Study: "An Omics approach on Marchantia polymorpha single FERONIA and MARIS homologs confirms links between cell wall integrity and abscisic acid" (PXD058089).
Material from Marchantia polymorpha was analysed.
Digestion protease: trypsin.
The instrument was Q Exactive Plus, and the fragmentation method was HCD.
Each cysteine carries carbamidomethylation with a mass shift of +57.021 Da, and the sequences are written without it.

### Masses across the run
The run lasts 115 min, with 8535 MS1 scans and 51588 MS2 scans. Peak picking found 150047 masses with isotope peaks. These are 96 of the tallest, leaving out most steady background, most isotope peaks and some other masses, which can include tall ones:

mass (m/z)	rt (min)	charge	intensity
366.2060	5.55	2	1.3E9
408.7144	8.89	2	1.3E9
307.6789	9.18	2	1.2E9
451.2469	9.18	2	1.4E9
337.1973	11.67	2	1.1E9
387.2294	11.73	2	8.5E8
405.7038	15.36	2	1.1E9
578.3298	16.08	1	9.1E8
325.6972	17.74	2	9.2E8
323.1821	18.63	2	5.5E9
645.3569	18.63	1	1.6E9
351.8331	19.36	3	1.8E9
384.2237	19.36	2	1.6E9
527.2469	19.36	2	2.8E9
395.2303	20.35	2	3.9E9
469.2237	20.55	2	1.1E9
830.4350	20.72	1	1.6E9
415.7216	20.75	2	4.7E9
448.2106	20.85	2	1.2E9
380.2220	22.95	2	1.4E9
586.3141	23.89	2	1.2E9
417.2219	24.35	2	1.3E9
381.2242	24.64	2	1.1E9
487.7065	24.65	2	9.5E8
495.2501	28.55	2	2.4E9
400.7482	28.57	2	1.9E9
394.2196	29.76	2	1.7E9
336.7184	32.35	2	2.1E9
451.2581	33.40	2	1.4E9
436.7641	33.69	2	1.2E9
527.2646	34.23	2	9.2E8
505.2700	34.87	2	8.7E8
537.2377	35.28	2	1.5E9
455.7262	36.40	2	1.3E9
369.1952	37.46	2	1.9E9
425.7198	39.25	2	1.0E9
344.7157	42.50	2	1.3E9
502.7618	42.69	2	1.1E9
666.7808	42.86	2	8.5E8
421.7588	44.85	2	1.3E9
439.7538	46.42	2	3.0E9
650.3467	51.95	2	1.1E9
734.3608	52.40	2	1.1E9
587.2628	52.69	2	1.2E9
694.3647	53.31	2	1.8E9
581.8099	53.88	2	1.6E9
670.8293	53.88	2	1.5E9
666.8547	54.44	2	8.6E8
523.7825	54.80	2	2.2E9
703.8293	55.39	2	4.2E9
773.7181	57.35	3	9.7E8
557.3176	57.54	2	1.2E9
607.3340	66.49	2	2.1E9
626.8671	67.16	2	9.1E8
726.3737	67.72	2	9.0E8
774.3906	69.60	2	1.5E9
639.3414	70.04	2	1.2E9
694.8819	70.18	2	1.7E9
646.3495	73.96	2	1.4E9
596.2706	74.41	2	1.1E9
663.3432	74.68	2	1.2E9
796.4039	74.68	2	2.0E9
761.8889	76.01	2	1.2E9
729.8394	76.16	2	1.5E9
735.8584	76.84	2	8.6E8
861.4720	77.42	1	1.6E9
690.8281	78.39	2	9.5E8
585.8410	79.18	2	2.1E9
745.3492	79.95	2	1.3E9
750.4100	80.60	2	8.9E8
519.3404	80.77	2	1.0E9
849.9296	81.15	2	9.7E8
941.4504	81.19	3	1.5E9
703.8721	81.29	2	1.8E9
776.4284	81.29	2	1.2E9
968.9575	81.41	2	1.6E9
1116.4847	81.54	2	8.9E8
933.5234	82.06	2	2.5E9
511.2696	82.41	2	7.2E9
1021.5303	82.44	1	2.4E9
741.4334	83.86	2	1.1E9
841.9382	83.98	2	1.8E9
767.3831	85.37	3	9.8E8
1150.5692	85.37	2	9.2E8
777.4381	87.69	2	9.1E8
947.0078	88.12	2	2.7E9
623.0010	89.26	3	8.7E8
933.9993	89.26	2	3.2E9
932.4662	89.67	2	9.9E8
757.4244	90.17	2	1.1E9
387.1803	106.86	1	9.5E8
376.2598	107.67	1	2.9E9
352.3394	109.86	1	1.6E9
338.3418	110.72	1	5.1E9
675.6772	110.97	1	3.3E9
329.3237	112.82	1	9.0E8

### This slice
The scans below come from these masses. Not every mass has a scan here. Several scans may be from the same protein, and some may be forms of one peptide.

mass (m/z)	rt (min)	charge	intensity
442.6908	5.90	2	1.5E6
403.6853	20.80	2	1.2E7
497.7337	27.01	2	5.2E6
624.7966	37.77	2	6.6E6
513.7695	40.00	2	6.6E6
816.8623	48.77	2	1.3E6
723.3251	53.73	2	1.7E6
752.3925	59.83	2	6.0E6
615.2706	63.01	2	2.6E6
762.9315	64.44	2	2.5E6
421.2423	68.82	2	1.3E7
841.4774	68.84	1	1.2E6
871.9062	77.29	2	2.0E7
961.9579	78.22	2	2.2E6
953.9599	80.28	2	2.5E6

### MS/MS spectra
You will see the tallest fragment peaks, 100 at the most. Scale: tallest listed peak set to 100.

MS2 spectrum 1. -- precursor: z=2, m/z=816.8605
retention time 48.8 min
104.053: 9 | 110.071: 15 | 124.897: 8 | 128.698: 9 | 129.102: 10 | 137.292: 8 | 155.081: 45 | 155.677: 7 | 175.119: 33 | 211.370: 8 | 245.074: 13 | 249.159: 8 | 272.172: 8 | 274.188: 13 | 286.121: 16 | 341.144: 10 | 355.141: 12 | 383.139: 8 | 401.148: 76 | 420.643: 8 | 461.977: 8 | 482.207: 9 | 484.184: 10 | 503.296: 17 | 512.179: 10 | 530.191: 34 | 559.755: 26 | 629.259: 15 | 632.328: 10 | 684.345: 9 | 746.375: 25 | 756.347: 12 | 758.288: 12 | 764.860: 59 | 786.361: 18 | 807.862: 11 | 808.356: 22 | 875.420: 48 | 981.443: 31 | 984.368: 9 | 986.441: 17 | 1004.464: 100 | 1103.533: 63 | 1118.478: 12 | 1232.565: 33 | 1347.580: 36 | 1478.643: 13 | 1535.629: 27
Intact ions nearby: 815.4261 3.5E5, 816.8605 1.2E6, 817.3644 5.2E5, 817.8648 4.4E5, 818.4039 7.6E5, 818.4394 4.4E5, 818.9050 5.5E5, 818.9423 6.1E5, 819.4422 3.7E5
Marked peaks:
| m/z | ion |
|---|---|
| 175.119 | y1 |
| 274.188 | y2 |
| 503.296 | y4 |
| 632.328 | y5 |
| 746.375 | y6 |
| 875.420 | y7 |
| 1004.464 | y8 |
| 1103.533 | y9 |
| 1232.565 | y10 |
| 1478.643 | y12 |
| 155.081 | b2 |
| 286.121 | b3 |
| 401.148 | b4 |
| 530.191 | b5 |
| 629.259 | b6 |
| 986.441 | y8-H2O |
| 383.139 | b4-H2O |
| 512.179 | b5-H2O |
| 984.368 | b9-NH3 |
| 807.862 | parent-H2O 2+ |
| 808.356 | parent-NH3 2+ |
| 245.074 | int DE |
| 104.053 | M immonium |
Candidates, best first:
  PGMDEVEENETQVR 99%

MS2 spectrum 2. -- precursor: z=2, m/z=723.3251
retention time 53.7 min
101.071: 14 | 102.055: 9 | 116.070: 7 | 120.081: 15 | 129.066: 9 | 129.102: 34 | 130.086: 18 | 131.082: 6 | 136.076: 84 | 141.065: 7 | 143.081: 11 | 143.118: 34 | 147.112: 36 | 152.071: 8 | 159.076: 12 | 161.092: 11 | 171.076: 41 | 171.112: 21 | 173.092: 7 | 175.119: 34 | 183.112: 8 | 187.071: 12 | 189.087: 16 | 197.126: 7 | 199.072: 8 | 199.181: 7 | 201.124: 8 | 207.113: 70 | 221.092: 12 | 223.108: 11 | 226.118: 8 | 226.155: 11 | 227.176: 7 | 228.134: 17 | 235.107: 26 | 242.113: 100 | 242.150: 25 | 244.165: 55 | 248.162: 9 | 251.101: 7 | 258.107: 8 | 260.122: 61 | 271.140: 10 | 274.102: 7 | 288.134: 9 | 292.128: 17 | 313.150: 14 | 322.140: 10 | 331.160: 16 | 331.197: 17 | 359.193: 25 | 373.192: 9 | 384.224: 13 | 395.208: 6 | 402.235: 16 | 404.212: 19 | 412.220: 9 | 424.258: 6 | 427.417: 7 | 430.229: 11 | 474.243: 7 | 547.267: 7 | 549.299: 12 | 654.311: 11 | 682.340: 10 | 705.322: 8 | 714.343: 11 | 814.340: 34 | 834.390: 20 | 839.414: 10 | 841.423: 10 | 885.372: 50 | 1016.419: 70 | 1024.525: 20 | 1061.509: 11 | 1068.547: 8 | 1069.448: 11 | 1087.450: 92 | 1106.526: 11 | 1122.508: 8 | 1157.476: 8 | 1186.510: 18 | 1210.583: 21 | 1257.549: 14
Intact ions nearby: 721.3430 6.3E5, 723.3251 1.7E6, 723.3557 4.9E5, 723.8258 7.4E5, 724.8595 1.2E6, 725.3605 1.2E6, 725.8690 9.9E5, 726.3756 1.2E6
Marked peaks:
| m/z | ion |
|---|---|
| 147.112 | y1 |
| 404.212 | y4 |
| 654.311 | y6 |
| 814.340 | y7 |
| 885.372 | y8 |
| 1016.419 | y9 |
| 1087.450 | y10 |
| 1186.510 | y11 |
| 1257.549 | y12 |
| 189.087 | b2 |
| 260.122 | b3 |
| 359.193 | b4 |
| 430.229 | b5 |
| 129.102 | y1-H2O |
| 130.086 | y1-NH3 |
| 1069.448 | y10-H2O |
| 171.076 | b2-H2O |
| 242.113 | b3-H2O |
| 412.220 | b5-H2O |
| 161.092 | a2 |
| 331.197 | a4 |
| 402.235 | a5 |
| 143.081 | int AA |
| 143.118 | int AV-CO |
| 159.076 | int AD-CO |
| 171.112 | int AV |
| 173.092 | int TA |
| 187.071 | int AD |
| 207.113 | int YA-CO |
| 223.108 | int SY-CO |
| 235.107 | int YA |
| 242.150 | int AVA |
| 251.101 | int SY |
| 258.107 | int AAD |
| 322.140 | int SYA |
| 136.076 | Y immonium |
Candidates, best first:
  STAVAMACSYAADK 99%

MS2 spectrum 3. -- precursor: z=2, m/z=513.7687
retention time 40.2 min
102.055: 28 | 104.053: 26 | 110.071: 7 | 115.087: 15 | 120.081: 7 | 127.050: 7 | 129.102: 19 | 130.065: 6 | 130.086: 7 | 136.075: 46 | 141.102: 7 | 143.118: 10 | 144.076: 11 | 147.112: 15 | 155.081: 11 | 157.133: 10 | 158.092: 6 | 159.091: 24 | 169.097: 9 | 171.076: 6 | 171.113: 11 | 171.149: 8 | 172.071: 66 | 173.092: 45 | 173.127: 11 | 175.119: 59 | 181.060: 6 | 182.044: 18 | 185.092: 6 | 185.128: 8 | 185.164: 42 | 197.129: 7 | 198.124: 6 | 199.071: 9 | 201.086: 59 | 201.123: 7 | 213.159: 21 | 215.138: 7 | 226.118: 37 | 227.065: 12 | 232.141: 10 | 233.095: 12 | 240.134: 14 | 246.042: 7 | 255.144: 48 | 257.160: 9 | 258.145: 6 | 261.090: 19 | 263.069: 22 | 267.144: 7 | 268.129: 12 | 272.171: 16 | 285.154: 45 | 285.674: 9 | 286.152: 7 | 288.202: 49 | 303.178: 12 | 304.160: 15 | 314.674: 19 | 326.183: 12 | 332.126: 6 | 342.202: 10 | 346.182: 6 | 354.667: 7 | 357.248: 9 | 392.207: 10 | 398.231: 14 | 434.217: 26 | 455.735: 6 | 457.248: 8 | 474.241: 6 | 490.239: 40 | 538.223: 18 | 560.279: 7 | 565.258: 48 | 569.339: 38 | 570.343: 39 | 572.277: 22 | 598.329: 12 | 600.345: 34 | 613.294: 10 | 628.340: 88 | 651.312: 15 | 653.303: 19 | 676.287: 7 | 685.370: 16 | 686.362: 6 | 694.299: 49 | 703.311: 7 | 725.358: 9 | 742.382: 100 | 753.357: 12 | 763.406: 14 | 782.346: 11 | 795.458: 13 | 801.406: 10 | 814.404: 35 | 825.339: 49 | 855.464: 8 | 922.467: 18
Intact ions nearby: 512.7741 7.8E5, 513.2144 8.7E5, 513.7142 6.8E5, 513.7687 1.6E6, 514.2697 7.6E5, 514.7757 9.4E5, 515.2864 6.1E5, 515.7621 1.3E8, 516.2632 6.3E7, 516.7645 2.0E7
Marked peaks:
| m/z | ion |
|---|---|
| 175.119 | y1 |
| 288.202 | y2 |
| 628.340 | y5 |
| 314.674 | y5 2+ |
| 742.382 | y6 |
| 855.464 | y7 |
| 172.071 | b2 |
| 285.154 | b3 |
| 158.092 | y1-NH3 |
| 725.358 | y6-NH3 |
| 267.144 | b3-H2O |
| 268.129 | b3-NH3 |
| 144.076 | a2 |
| 257.160 | a3 |
Candidates, best first:
  NGINPQDIR 99%
Probably mixed in: AEMEMMAGR/2 at m/z 513.21, with b2 201.086, y2 232.141, y3 303.178, b3 332.126, y4 434.217, y5 565.258, y6 694.299, y7 825.339

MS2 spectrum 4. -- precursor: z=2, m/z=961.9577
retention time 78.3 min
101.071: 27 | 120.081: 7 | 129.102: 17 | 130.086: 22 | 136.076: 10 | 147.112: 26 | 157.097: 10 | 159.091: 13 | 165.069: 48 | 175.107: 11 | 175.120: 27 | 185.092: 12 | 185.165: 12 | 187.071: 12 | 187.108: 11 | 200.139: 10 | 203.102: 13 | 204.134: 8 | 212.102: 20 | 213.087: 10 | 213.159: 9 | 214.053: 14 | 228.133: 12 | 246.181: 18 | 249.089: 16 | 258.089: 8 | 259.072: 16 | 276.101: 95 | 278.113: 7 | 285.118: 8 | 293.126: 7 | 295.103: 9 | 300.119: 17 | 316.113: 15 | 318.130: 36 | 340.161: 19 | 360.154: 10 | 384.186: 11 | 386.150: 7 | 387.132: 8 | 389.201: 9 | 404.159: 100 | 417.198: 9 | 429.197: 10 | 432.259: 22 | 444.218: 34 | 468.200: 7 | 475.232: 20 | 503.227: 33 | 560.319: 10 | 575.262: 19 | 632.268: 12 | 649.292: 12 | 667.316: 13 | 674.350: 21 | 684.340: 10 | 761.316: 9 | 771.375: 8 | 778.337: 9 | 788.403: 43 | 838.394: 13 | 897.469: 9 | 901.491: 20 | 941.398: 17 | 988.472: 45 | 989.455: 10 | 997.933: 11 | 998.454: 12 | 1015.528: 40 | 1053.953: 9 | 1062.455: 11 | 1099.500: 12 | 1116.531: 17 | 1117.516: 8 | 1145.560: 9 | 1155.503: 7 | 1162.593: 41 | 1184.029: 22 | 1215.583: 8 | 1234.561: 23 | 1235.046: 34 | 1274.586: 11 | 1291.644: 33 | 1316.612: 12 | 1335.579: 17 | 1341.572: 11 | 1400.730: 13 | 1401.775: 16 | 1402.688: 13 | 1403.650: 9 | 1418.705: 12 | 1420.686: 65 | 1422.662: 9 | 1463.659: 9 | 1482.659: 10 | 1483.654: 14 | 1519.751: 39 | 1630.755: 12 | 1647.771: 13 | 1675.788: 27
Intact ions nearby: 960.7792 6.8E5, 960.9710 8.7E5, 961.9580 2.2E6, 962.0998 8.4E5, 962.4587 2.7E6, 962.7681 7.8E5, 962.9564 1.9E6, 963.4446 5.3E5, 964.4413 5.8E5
Marked peaks:
| m/z | ion |
|---|---|
| 147.112 | y1 |
| 246.181 | y2 |
| 432.259 | y3 |
| 560.319 | y4 |
| 788.403 | y6 |
| 901.491 | y7 |
| 1015.528 | y8 |
| 1162.593 | y9 |
| 1291.644 | y10 |
| 1420.686 | y11 |
| 1519.751 | y12 |
| 276.101 | b2 |
| 404.159 | b3 |
| 503.227 | b4 |
| 632.268 | b5 |
| 761.316 | b6 |
| 129.102 | y1-H2O |
| 130.086 | y1-NH3 |
| 771.375 | y6-NH3 |
| 1403.650 | y11-NH3 |
| 212.102 | b2-CH4SO |
| 258.089 | b2-H2O |
| 259.072 | b2-NH3 |
| 340.161 | b3-CH4SO |
| 386.150 | b3-H2O |
| 387.132 | b3-NH3 |
| 475.232 | a4 |
| 200.139 | int QV-CO |
| 228.133 | int QV |
| 101.071 | Q immonium |
| 120.081 | F immonium |
| 159.091 | W immonium |
Candidates, best first:
  M[Oxidation]QQVEEFNINNQWVK 99%

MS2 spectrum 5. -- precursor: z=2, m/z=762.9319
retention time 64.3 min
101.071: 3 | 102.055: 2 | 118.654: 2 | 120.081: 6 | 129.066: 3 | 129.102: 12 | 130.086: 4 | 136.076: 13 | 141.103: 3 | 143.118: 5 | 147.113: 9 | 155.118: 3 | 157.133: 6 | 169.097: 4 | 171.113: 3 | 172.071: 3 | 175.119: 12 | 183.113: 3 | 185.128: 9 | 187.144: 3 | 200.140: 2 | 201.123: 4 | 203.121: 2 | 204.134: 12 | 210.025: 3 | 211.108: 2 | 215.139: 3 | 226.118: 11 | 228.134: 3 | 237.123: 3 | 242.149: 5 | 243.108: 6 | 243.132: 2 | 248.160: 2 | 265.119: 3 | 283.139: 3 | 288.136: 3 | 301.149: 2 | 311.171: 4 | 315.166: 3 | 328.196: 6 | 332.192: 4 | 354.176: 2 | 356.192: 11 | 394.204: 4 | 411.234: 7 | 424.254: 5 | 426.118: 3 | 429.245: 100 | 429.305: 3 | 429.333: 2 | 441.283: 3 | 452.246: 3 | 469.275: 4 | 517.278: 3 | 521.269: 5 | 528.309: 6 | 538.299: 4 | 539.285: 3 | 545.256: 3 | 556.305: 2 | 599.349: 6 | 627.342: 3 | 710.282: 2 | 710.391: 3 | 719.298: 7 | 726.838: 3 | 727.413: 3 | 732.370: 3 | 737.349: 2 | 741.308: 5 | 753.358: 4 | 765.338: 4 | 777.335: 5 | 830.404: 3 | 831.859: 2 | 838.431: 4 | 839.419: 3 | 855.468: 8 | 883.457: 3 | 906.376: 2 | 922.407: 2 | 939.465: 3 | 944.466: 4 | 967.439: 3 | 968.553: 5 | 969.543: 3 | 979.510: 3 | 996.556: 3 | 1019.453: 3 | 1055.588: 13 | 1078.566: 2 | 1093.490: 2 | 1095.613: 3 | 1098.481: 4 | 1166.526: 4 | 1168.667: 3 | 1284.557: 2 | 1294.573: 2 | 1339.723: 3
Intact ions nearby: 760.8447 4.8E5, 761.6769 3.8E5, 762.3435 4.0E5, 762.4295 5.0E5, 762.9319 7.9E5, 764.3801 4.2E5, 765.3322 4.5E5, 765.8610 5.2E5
Marked peaks:
| m/z | ion |
|---|---|
| 147.113 | y1 |
| 204.134 | y2 |
| 332.192 | y3 |
| 429.245 | y4 |
| 528.309 | y5 |
| 599.349 | y6 |
| 727.413 | y7 |
| 855.468 | y8 |
| 968.553 | y9 |
| 1055.588 | y10 |
| 1168.667 | y11 |
| 1339.723 | y13 |
| 185.128 | b2 |
| 242.149 | b3 |
| 356.192 | b4 |
| 469.275 | b5 |
| 556.305 | b6 |
| 996.556 | b10 |
| 1095.613 | b11 |
| 129.102 | y1-H2O |
| 130.086 | y1-NH3 |
| 315.166 | y3-NH3 |
| 411.234 | y4-H2O |
| 838.431 | y8-NH3 |
| 452.246 | b5-NH3 |
| 538.299 | b6-H2O |
| 539.285 | b6-NH3 |
| 979.510 | b10-NH3 |
| 157.133 | a2 |
| 328.196 | a4 |
| 441.283 | a5 |
| 129.066 | int AG |
| 143.118 | int AV-CO |
| 171.113 | int AV |
| 172.071 | int GN |
| 183.113 | int LS-H2O |
| 200.140 | int NL-CO |
| 201.123 | int LS |
| 226.118 | int PQ |
| 228.134 | int NL |
| 243.108 | int AGN |
| 283.139 | int PQG |
| 101.071 | Q immonium |
Candidates, best first:
  IAGNLSLQQAVPQGK via the M+1 peak 99%

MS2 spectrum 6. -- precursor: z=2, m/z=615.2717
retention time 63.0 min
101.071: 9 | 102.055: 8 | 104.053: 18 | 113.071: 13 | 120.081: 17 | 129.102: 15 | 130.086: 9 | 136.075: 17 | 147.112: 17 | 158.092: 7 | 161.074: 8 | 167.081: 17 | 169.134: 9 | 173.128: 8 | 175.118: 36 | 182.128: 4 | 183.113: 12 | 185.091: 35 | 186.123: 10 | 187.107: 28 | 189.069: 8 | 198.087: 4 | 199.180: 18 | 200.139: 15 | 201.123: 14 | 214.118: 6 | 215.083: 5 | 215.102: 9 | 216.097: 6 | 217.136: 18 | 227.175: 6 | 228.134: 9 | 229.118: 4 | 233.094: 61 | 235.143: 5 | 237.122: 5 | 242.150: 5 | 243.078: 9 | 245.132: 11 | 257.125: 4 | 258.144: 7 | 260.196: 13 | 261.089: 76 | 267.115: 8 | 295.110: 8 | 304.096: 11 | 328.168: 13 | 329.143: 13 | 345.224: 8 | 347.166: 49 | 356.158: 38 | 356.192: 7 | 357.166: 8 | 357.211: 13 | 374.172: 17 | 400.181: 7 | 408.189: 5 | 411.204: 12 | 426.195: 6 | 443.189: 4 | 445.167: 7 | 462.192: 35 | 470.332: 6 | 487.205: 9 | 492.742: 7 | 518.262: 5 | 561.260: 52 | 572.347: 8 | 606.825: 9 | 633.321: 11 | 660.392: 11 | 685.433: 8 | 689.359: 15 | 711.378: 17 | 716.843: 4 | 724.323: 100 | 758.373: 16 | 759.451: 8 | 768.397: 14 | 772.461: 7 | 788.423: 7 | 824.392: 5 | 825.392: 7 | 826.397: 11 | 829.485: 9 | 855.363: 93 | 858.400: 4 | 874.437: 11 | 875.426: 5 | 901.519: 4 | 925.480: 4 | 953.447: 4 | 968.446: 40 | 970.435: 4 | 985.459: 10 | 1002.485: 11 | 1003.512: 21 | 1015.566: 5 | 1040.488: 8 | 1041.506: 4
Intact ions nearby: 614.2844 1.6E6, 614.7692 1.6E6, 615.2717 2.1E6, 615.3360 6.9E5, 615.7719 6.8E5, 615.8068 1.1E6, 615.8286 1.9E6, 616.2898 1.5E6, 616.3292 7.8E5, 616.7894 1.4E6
Marked peaks:
| m/z | ion |
|---|---|
| 175.118 | y1 |
| 347.166 | y3 |
| 462.192 | y4 |
| 561.260 | y5 |
| 724.323 | y6 |
| 855.363 | y7 |
| 968.446 | y8 |
| 261.089 | b2 |
| 374.172 | b3 |
| 158.092 | y1-NH3 |
| 445.167 | y4-NH3 |
| 243.078 | b2-H2O |
| 487.205 | b4-H2O |
| 102.055 | a1 |
| 233.094 | a2 |
| 187.107 | int VD-CO |
| 215.102 | int VD |
| 217.136 | int MI-CO |
| 245.132 | int MI |
| 267.115 | int MY-CO |
| 295.110 | int MY |
| 104.053 | M immonium |
| 136.075 | Y immonium |
Candidates, best first:
  EMIMYVDGDR via the M+1 peak 99%

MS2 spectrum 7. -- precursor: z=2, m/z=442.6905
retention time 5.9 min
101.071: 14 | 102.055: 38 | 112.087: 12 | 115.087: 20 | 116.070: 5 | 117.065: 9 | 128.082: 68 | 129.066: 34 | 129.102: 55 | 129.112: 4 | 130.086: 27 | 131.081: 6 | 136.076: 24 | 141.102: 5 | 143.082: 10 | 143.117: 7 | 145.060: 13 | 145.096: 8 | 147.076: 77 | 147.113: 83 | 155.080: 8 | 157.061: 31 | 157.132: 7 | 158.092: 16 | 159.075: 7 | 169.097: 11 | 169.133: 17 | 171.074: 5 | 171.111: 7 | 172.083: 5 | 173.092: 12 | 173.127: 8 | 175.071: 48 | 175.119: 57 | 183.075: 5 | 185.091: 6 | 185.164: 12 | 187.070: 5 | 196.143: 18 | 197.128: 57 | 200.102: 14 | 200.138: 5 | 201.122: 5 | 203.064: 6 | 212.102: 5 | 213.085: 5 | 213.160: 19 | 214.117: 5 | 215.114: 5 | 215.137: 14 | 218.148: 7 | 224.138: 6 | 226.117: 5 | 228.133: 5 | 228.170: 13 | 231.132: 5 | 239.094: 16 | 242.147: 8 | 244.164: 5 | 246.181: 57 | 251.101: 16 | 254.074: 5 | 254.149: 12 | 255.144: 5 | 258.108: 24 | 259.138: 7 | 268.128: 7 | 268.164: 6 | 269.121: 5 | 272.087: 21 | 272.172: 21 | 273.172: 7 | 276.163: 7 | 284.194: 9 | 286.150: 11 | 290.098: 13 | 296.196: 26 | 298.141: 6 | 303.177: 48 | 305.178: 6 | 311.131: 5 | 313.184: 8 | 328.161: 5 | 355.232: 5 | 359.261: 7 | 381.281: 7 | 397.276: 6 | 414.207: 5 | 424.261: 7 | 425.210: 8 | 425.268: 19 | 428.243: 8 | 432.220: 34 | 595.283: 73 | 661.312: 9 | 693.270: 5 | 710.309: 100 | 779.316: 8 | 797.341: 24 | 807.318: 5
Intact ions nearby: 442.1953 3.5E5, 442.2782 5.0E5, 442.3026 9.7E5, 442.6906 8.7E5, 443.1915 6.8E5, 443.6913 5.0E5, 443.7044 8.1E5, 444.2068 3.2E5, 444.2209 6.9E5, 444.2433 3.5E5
Marked peaks:
| m/z | ion |
|---|---|
| 175.119 | y1 |
| 303.177 | y2 |
| 432.220 | y3 |
| 595.283 | y4 |
| 710.309 | y5 |
| 797.341 | y6 |
| 175.071 | b2 |
| 290.098 | b3 |
| 158.092 | y1-NH3 |
| 286.150 | y2-NH3 |
| 414.207 | y3-H2O |
| 157.061 | b2-H2O |
| 272.087 | b3-H2O |
| 147.076 | a2 |
| 101.071 | Q immonium |
| 102.055 | E immonium |
| 112.087 | R-NH3 immonium |
| 129.112 | R immonium |
| 136.076 | Y immonium |
Candidates, best first:
  SSDYEQR 99%

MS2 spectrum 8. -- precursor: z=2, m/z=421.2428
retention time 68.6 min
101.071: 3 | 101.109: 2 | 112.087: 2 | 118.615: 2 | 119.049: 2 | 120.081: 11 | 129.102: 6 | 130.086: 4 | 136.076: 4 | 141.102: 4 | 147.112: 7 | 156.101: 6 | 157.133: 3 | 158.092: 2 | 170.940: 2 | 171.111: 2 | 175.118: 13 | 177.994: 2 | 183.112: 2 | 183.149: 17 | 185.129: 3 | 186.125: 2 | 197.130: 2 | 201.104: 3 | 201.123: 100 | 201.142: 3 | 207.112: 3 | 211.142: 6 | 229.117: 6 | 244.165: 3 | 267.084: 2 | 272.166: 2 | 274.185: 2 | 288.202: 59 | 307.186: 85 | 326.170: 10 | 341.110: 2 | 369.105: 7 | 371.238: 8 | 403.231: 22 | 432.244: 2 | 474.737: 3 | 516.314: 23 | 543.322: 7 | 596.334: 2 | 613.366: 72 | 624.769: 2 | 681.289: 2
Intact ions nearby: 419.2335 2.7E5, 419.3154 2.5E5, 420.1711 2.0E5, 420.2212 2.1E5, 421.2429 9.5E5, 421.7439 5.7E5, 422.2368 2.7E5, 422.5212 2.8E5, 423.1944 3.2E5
Marked peaks:
| m/z | ion |
|---|---|
| 175.118 | y1 |
| 288.202 | y2 |
| 403.231 | y3 |
| 516.314 | y4 |
| 613.366 | y5 |
| 307.186 | y5 2+ |
| 229.117 | b2 |
| 326.170 | b3 |
| 158.092 | y1-NH3 |
| 596.334 | y5-NH3 |
| 201.123 | a2 |
| 183.149 | int IP-CO |
| 211.142 | int IP |
| 112.087 | R-NH3 immonium |
Candidates, best first:
  DIPLDLR 95%

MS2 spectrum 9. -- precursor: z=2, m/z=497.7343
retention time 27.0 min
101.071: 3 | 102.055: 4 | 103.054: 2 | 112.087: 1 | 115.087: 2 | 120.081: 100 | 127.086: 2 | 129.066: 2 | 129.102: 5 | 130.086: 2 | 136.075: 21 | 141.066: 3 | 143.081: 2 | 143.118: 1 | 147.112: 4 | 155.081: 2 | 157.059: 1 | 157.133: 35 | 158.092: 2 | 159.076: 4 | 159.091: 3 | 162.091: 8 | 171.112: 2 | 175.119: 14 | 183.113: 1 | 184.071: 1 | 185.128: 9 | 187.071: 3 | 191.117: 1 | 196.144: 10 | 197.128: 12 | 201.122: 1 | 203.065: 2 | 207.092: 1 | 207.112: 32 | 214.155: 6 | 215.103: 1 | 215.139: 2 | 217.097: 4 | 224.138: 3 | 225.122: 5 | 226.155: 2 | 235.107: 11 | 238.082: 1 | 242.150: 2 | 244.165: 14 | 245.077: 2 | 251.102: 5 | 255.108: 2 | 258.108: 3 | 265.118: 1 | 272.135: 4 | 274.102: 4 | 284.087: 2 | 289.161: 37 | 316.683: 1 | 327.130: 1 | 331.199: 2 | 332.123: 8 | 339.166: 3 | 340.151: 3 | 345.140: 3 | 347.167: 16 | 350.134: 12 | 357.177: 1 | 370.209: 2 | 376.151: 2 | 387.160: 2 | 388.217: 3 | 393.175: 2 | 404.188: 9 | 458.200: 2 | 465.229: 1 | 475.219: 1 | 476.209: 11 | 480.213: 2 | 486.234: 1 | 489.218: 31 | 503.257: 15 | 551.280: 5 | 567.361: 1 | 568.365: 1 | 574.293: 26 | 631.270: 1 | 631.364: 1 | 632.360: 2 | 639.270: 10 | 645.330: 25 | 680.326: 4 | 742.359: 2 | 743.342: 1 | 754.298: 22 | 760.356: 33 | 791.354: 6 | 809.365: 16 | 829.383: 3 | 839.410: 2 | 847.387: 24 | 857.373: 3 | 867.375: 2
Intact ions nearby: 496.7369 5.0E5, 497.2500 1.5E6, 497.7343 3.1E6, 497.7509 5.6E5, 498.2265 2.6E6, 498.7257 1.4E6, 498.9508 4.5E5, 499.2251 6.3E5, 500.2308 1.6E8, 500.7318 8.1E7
Marked peaks:
| m/z | ion |
|---|---|
| 175.119 | y1 |
| 289.161 | y2 |
| 404.188 | y3 |
| 503.257 | y4 |
| 574.293 | y5 |
| 645.330 | y6 |
| 760.356 | y7 |
| 847.387 | y8 |
| 235.107 | b2 |
| 350.134 | b3 |
| 158.092 | y1-NH3 |
| 272.135 | y2-NH3 |
| 387.160 | y3-NH3 |
| 486.234 | y4-NH3 |
| 829.383 | y8-H2O |
| 217.097 | b2-H2O |
| 332.123 | b3-H2O |
| 207.112 | a2 |
| 489.218 | parent-NH3 2+ |
| 115.087 | int AA-CO |
| 143.081 | int AA |
| 143.118 | int AV-CO |
| 159.076 | int DA-CO |
| 171.112 | int AV |
| 187.071 | int DA |
| 203.065 | int SD |
| 215.103 | int VD |
| 242.150 | int AAV |
| 258.108 | int DAA |
| 274.102 | int SDA |
| 345.140 | int SDAA |
| 357.177 | int DAAV |
| 112.087 | R-NH3 immonium |
| 120.081 | F immonium |
Candidates, best first:
  FSDAAVDNR 99%
Probably mixed in: AIEEYGSPK/2 at m/z 497.25, with y1 147.112, b2 185.128, y2 244.165, y3 331.199, y4 388.217, y5 551.280, y6 680.326, y7 809.365

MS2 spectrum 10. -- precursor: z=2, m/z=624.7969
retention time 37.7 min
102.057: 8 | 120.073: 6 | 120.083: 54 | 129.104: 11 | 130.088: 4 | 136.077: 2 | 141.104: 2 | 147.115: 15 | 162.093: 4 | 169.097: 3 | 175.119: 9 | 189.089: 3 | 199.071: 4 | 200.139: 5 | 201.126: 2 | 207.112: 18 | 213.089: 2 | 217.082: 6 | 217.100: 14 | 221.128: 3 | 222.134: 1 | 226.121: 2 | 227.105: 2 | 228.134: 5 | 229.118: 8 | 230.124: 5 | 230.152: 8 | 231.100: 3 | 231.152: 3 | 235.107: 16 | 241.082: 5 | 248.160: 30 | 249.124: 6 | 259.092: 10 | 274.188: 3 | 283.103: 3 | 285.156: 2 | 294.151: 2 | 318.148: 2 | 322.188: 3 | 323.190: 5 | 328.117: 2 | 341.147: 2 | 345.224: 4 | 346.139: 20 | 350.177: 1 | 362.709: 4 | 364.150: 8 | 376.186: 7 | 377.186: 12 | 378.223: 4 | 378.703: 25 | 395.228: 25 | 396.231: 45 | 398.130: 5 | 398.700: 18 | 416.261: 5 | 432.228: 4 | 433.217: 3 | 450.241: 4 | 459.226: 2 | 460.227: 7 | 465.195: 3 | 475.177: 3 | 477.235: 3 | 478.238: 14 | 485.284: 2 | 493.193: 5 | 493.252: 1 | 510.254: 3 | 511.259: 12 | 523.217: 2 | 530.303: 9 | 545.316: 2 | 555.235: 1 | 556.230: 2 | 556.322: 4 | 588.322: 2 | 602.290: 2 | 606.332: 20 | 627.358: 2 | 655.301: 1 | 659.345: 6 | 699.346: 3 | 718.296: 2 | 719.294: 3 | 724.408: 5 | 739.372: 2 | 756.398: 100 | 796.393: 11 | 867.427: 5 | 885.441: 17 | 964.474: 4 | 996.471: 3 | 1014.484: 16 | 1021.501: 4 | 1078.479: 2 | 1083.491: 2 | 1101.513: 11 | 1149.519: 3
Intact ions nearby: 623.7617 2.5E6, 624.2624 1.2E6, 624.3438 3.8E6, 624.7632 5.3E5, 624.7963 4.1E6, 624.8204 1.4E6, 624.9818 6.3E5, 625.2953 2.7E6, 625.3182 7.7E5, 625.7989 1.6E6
Marked peaks:
| m/z | ion |
|---|---|
| 175.119 | y1 |
| 274.188 | y2 |
| 345.224 | y3 |
| 416.261 | y4 |
| 530.303 | y5 |
| 659.345 | y6 |
| 756.398 | y7 |
| 378.703 | y7 2+ |
| 885.441 | y8 |
| 1014.484 | y9 |
| 1101.513 | y10 |
| 235.107 | b2 |
| 364.150 | b3 |
| 493.193 | b4 |
| 719.294 | b6 |
| 739.372 | y7-NH3 |
| 867.427 | y8-H2O |
| 996.471 | y9-H2O |
| 217.100 | b2-H2O |
| 346.139 | b3-H2O |
| 475.177 | b4-H2O |
| 207.112 | a2 |
| 465.195 | a4 |
| 199.071 | int SE-H2O |
| 217.082 | int SE |
| 241.082 | int EE-H2O |
| 259.092 | int EE |
| 341.147 | int PEN |
| 120.083 | F immonium |
Candidates, best first:
  FSEEPENAAVR 99%

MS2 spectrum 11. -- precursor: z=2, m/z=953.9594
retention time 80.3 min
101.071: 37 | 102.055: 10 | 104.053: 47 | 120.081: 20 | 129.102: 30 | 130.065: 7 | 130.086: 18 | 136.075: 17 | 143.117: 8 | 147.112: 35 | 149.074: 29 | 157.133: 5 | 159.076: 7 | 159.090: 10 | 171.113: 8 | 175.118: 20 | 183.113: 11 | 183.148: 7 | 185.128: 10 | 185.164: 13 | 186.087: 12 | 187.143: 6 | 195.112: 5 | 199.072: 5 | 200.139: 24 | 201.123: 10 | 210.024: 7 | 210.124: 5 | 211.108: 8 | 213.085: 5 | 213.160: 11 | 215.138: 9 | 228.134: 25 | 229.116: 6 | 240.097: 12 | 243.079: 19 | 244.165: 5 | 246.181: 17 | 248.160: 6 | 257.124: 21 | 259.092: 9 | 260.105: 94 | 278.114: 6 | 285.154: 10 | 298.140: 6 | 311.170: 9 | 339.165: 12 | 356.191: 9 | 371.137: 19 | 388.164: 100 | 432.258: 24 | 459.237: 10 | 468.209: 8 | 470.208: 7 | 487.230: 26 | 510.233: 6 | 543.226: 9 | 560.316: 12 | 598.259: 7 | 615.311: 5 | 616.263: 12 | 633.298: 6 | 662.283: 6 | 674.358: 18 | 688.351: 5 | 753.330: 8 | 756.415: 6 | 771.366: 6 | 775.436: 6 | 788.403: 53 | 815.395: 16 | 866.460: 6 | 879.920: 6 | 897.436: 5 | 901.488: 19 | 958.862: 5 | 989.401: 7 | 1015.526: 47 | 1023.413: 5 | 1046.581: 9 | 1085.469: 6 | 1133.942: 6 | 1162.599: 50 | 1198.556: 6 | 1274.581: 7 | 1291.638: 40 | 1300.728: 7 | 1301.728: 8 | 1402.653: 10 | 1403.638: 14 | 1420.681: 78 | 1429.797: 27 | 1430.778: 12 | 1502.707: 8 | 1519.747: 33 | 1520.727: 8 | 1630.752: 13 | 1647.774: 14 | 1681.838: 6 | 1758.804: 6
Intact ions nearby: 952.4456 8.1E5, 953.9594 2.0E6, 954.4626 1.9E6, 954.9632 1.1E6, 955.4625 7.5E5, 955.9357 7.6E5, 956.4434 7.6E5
Against scan 4, this peptide measures about 16.00 Da lighter. The peaks in common include that scan's y4, y6, y7, y8, y9, y10, y11 and y12. Moved by the same mass: that scan's b2 to 260.105, b3 to 388.164, b4 to 487.230.
Marked peaks:
| m/z | ion |
|---|---|
| 147.112 | y1 |
| 246.181 | y2 |
| 432.258 | y3 |
| 560.316 | y4 |
| 674.358 | y5 |
| 788.403 | y6 |
| 901.488 | y7 |
| 1015.526 | y8 |
| 1162.599 | y9 |
| 1291.638 | y10 |
| 1420.681 | y11 |
| 1519.747 | y12 |
| 260.105 | b2 |
| 388.164 | b3 |
| 487.230 | b4 |
| 129.102 | y1-H2O |
| 130.086 | y1-NH3 |
| 1502.707 | y12-NH3 |
| 815.395 | y13-H2O 2+ |
| 879.920 | y14-NH3 2+ |
| 243.079 | b2-NH3 |
| 371.137 | b3-NH3 |
| 470.208 | b4-NH3 |
| 598.259 | b5-H2O |
| 989.401 | b8-NH3 |
| 459.237 | a4 |
| 200.139 | int QV-CO |
| 201.123 | int VE-CO |
| 211.108 | int VE-H2O |
| 228.134 | int QV |
| 229.116 | int VE |
| 257.124 | int QQ |
| 259.092 | int EE |
| 356.191 | int QQV |
| 543.226 | int NNQW |
| 101.071 | Q immonium |
| 102.055 | E immonium |
| 104.053 | M immonium |
| 120.081 | F immonium |
| 159.090 | W immonium |
Candidates, best first:
  MQQVEEFNINNQWVK 99%

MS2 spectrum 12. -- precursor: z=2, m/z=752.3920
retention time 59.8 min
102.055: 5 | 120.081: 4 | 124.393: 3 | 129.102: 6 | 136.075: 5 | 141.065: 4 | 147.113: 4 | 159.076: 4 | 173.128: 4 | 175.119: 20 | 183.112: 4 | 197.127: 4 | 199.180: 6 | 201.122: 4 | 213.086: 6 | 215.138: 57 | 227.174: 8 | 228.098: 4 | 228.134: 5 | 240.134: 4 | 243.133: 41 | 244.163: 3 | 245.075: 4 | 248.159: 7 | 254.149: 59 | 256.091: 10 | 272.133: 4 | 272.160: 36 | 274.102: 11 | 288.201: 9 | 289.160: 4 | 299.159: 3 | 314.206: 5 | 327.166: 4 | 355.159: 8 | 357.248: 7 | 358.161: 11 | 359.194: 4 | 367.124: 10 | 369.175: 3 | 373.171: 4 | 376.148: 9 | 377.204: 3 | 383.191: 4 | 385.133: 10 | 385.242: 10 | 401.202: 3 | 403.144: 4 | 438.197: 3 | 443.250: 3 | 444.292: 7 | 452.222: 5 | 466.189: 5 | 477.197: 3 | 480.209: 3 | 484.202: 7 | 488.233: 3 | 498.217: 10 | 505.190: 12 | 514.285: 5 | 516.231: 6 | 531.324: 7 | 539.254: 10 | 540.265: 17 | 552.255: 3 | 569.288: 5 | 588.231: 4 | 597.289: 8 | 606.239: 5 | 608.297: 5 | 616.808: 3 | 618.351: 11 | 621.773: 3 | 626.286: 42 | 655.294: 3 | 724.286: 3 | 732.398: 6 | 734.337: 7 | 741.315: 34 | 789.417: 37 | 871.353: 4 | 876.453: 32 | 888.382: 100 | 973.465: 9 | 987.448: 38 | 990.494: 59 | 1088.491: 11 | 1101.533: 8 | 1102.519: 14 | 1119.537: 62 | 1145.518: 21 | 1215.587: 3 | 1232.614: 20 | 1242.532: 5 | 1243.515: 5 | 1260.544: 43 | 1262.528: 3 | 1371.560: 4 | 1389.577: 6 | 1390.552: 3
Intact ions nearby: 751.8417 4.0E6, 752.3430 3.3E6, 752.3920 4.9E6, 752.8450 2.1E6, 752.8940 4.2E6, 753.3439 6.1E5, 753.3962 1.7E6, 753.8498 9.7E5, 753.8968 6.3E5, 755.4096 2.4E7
Marked peaks:
| m/z | ion |
|---|---|
| 175.119 | y1 |
| 288.201 | y2 |
| 444.292 | y4 |
| 531.324 | y5 |
| 618.351 | y6 |
| 732.398 | y7 |
| 789.417 | y8 |
| 876.453 | y9 |
| 990.494 | y10 |
| 1119.537 | y11 |
| 1232.614 | y12 |
| 616.808 | y12 2+ |
| 159.076 | b2 |
| 272.160 | b3 |
| 385.242 | b4 |
| 514.285 | b5 |
| 973.465 | b10 |
| 1101.533 | y11-H2O |
| 1102.519 | y11-NH3 |
| 1215.587 | y12-NH3 |
| 608.297 | y12-NH3 2+ |
| 141.065 | b2-H2O |
| 254.149 | b3-H2O |
| 244.163 | a3 |
| 357.248 | a4 |
| 314.206 | int SLL |
| 443.250 | int SLLE |
| 102.055 | E immonium |
Candidates, best first:
  ASLLENSGNSSGVLR 99%

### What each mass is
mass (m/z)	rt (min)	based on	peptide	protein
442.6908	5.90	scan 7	SSDYEQR	FAD-binding PCMH-type domain-containing protein (A0A176VDZ4)
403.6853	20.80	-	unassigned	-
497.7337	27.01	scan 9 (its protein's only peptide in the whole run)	FSDAAVDNR	BZIP domain-containing protein (A0A176WTG9) (rests on one peptide)
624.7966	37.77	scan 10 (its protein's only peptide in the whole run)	FSEEPENAAVR	2-(3-amino-3-carboxypropyl)histidine synthase (A0AAF6ATG3) (rests on one peptide)
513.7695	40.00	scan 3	NGINPQDIR	FAD-binding PCMH-type domain-containing protein (A0A176VDZ4)
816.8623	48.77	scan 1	PGMDEVEENETQVR	FAD-binding PCMH-type domain-containing protein (A0A176VDZ4)
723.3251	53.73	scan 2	STAVAMACSYAADK	FAD-binding PCMH-type domain-containing protein (A0A176VDZ4)
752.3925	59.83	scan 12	ASLLENSGNSSGVLR	FAD-binding PCMH-type domain-containing protein (A0A176VDZ4)
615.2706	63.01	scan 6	EMIMYVDGDR via the M+1 peak	FAD-binding PCMH-type domain-containing protein (A0A176VDZ4)
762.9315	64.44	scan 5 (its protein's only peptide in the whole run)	IAGNLSLQQAVPQGK via the M+1 peak	BZIP domain-containing protein (A0A176WTG9) (rests on one peptide)
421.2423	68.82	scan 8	DIPLDLR	FAD-binding PCMH-type domain-containing protein (A0A176VDZ4)
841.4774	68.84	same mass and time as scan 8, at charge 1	DIPLDLR	FAD-binding PCMH-type domain-containing protein (A0A176VDZ4)
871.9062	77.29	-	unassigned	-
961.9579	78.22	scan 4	M[Oxidation]QQVEEFNINNQWVK	FAD-binding PCMH-type domain-containing protein (A0A176VDZ4)
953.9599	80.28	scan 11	MQQVEEFNINNQWVK	FAD-binding PCMH-type domain-containing protein (A0A176VDZ4)

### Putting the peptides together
- Scans 1, 2, 3, 4, 6, 7, 8, 11 and 12: 8 peptides of FAD-binding PCMH-type domain-containing protein (AXG93_2062s1000, A0A176VDZ4). These scans cover residues 302-315, 1098-1111, 1236-1245, 1267-1288, 1350-1358 and 1529-1550 of its 1612 residues.
- Scans 5 and 9: 2 peptides of BZIP domain-containing protein (AXG93_4225s1180, A0A176WTG9). These scans cover residues 326-340 and 464-472 of its 615 residues.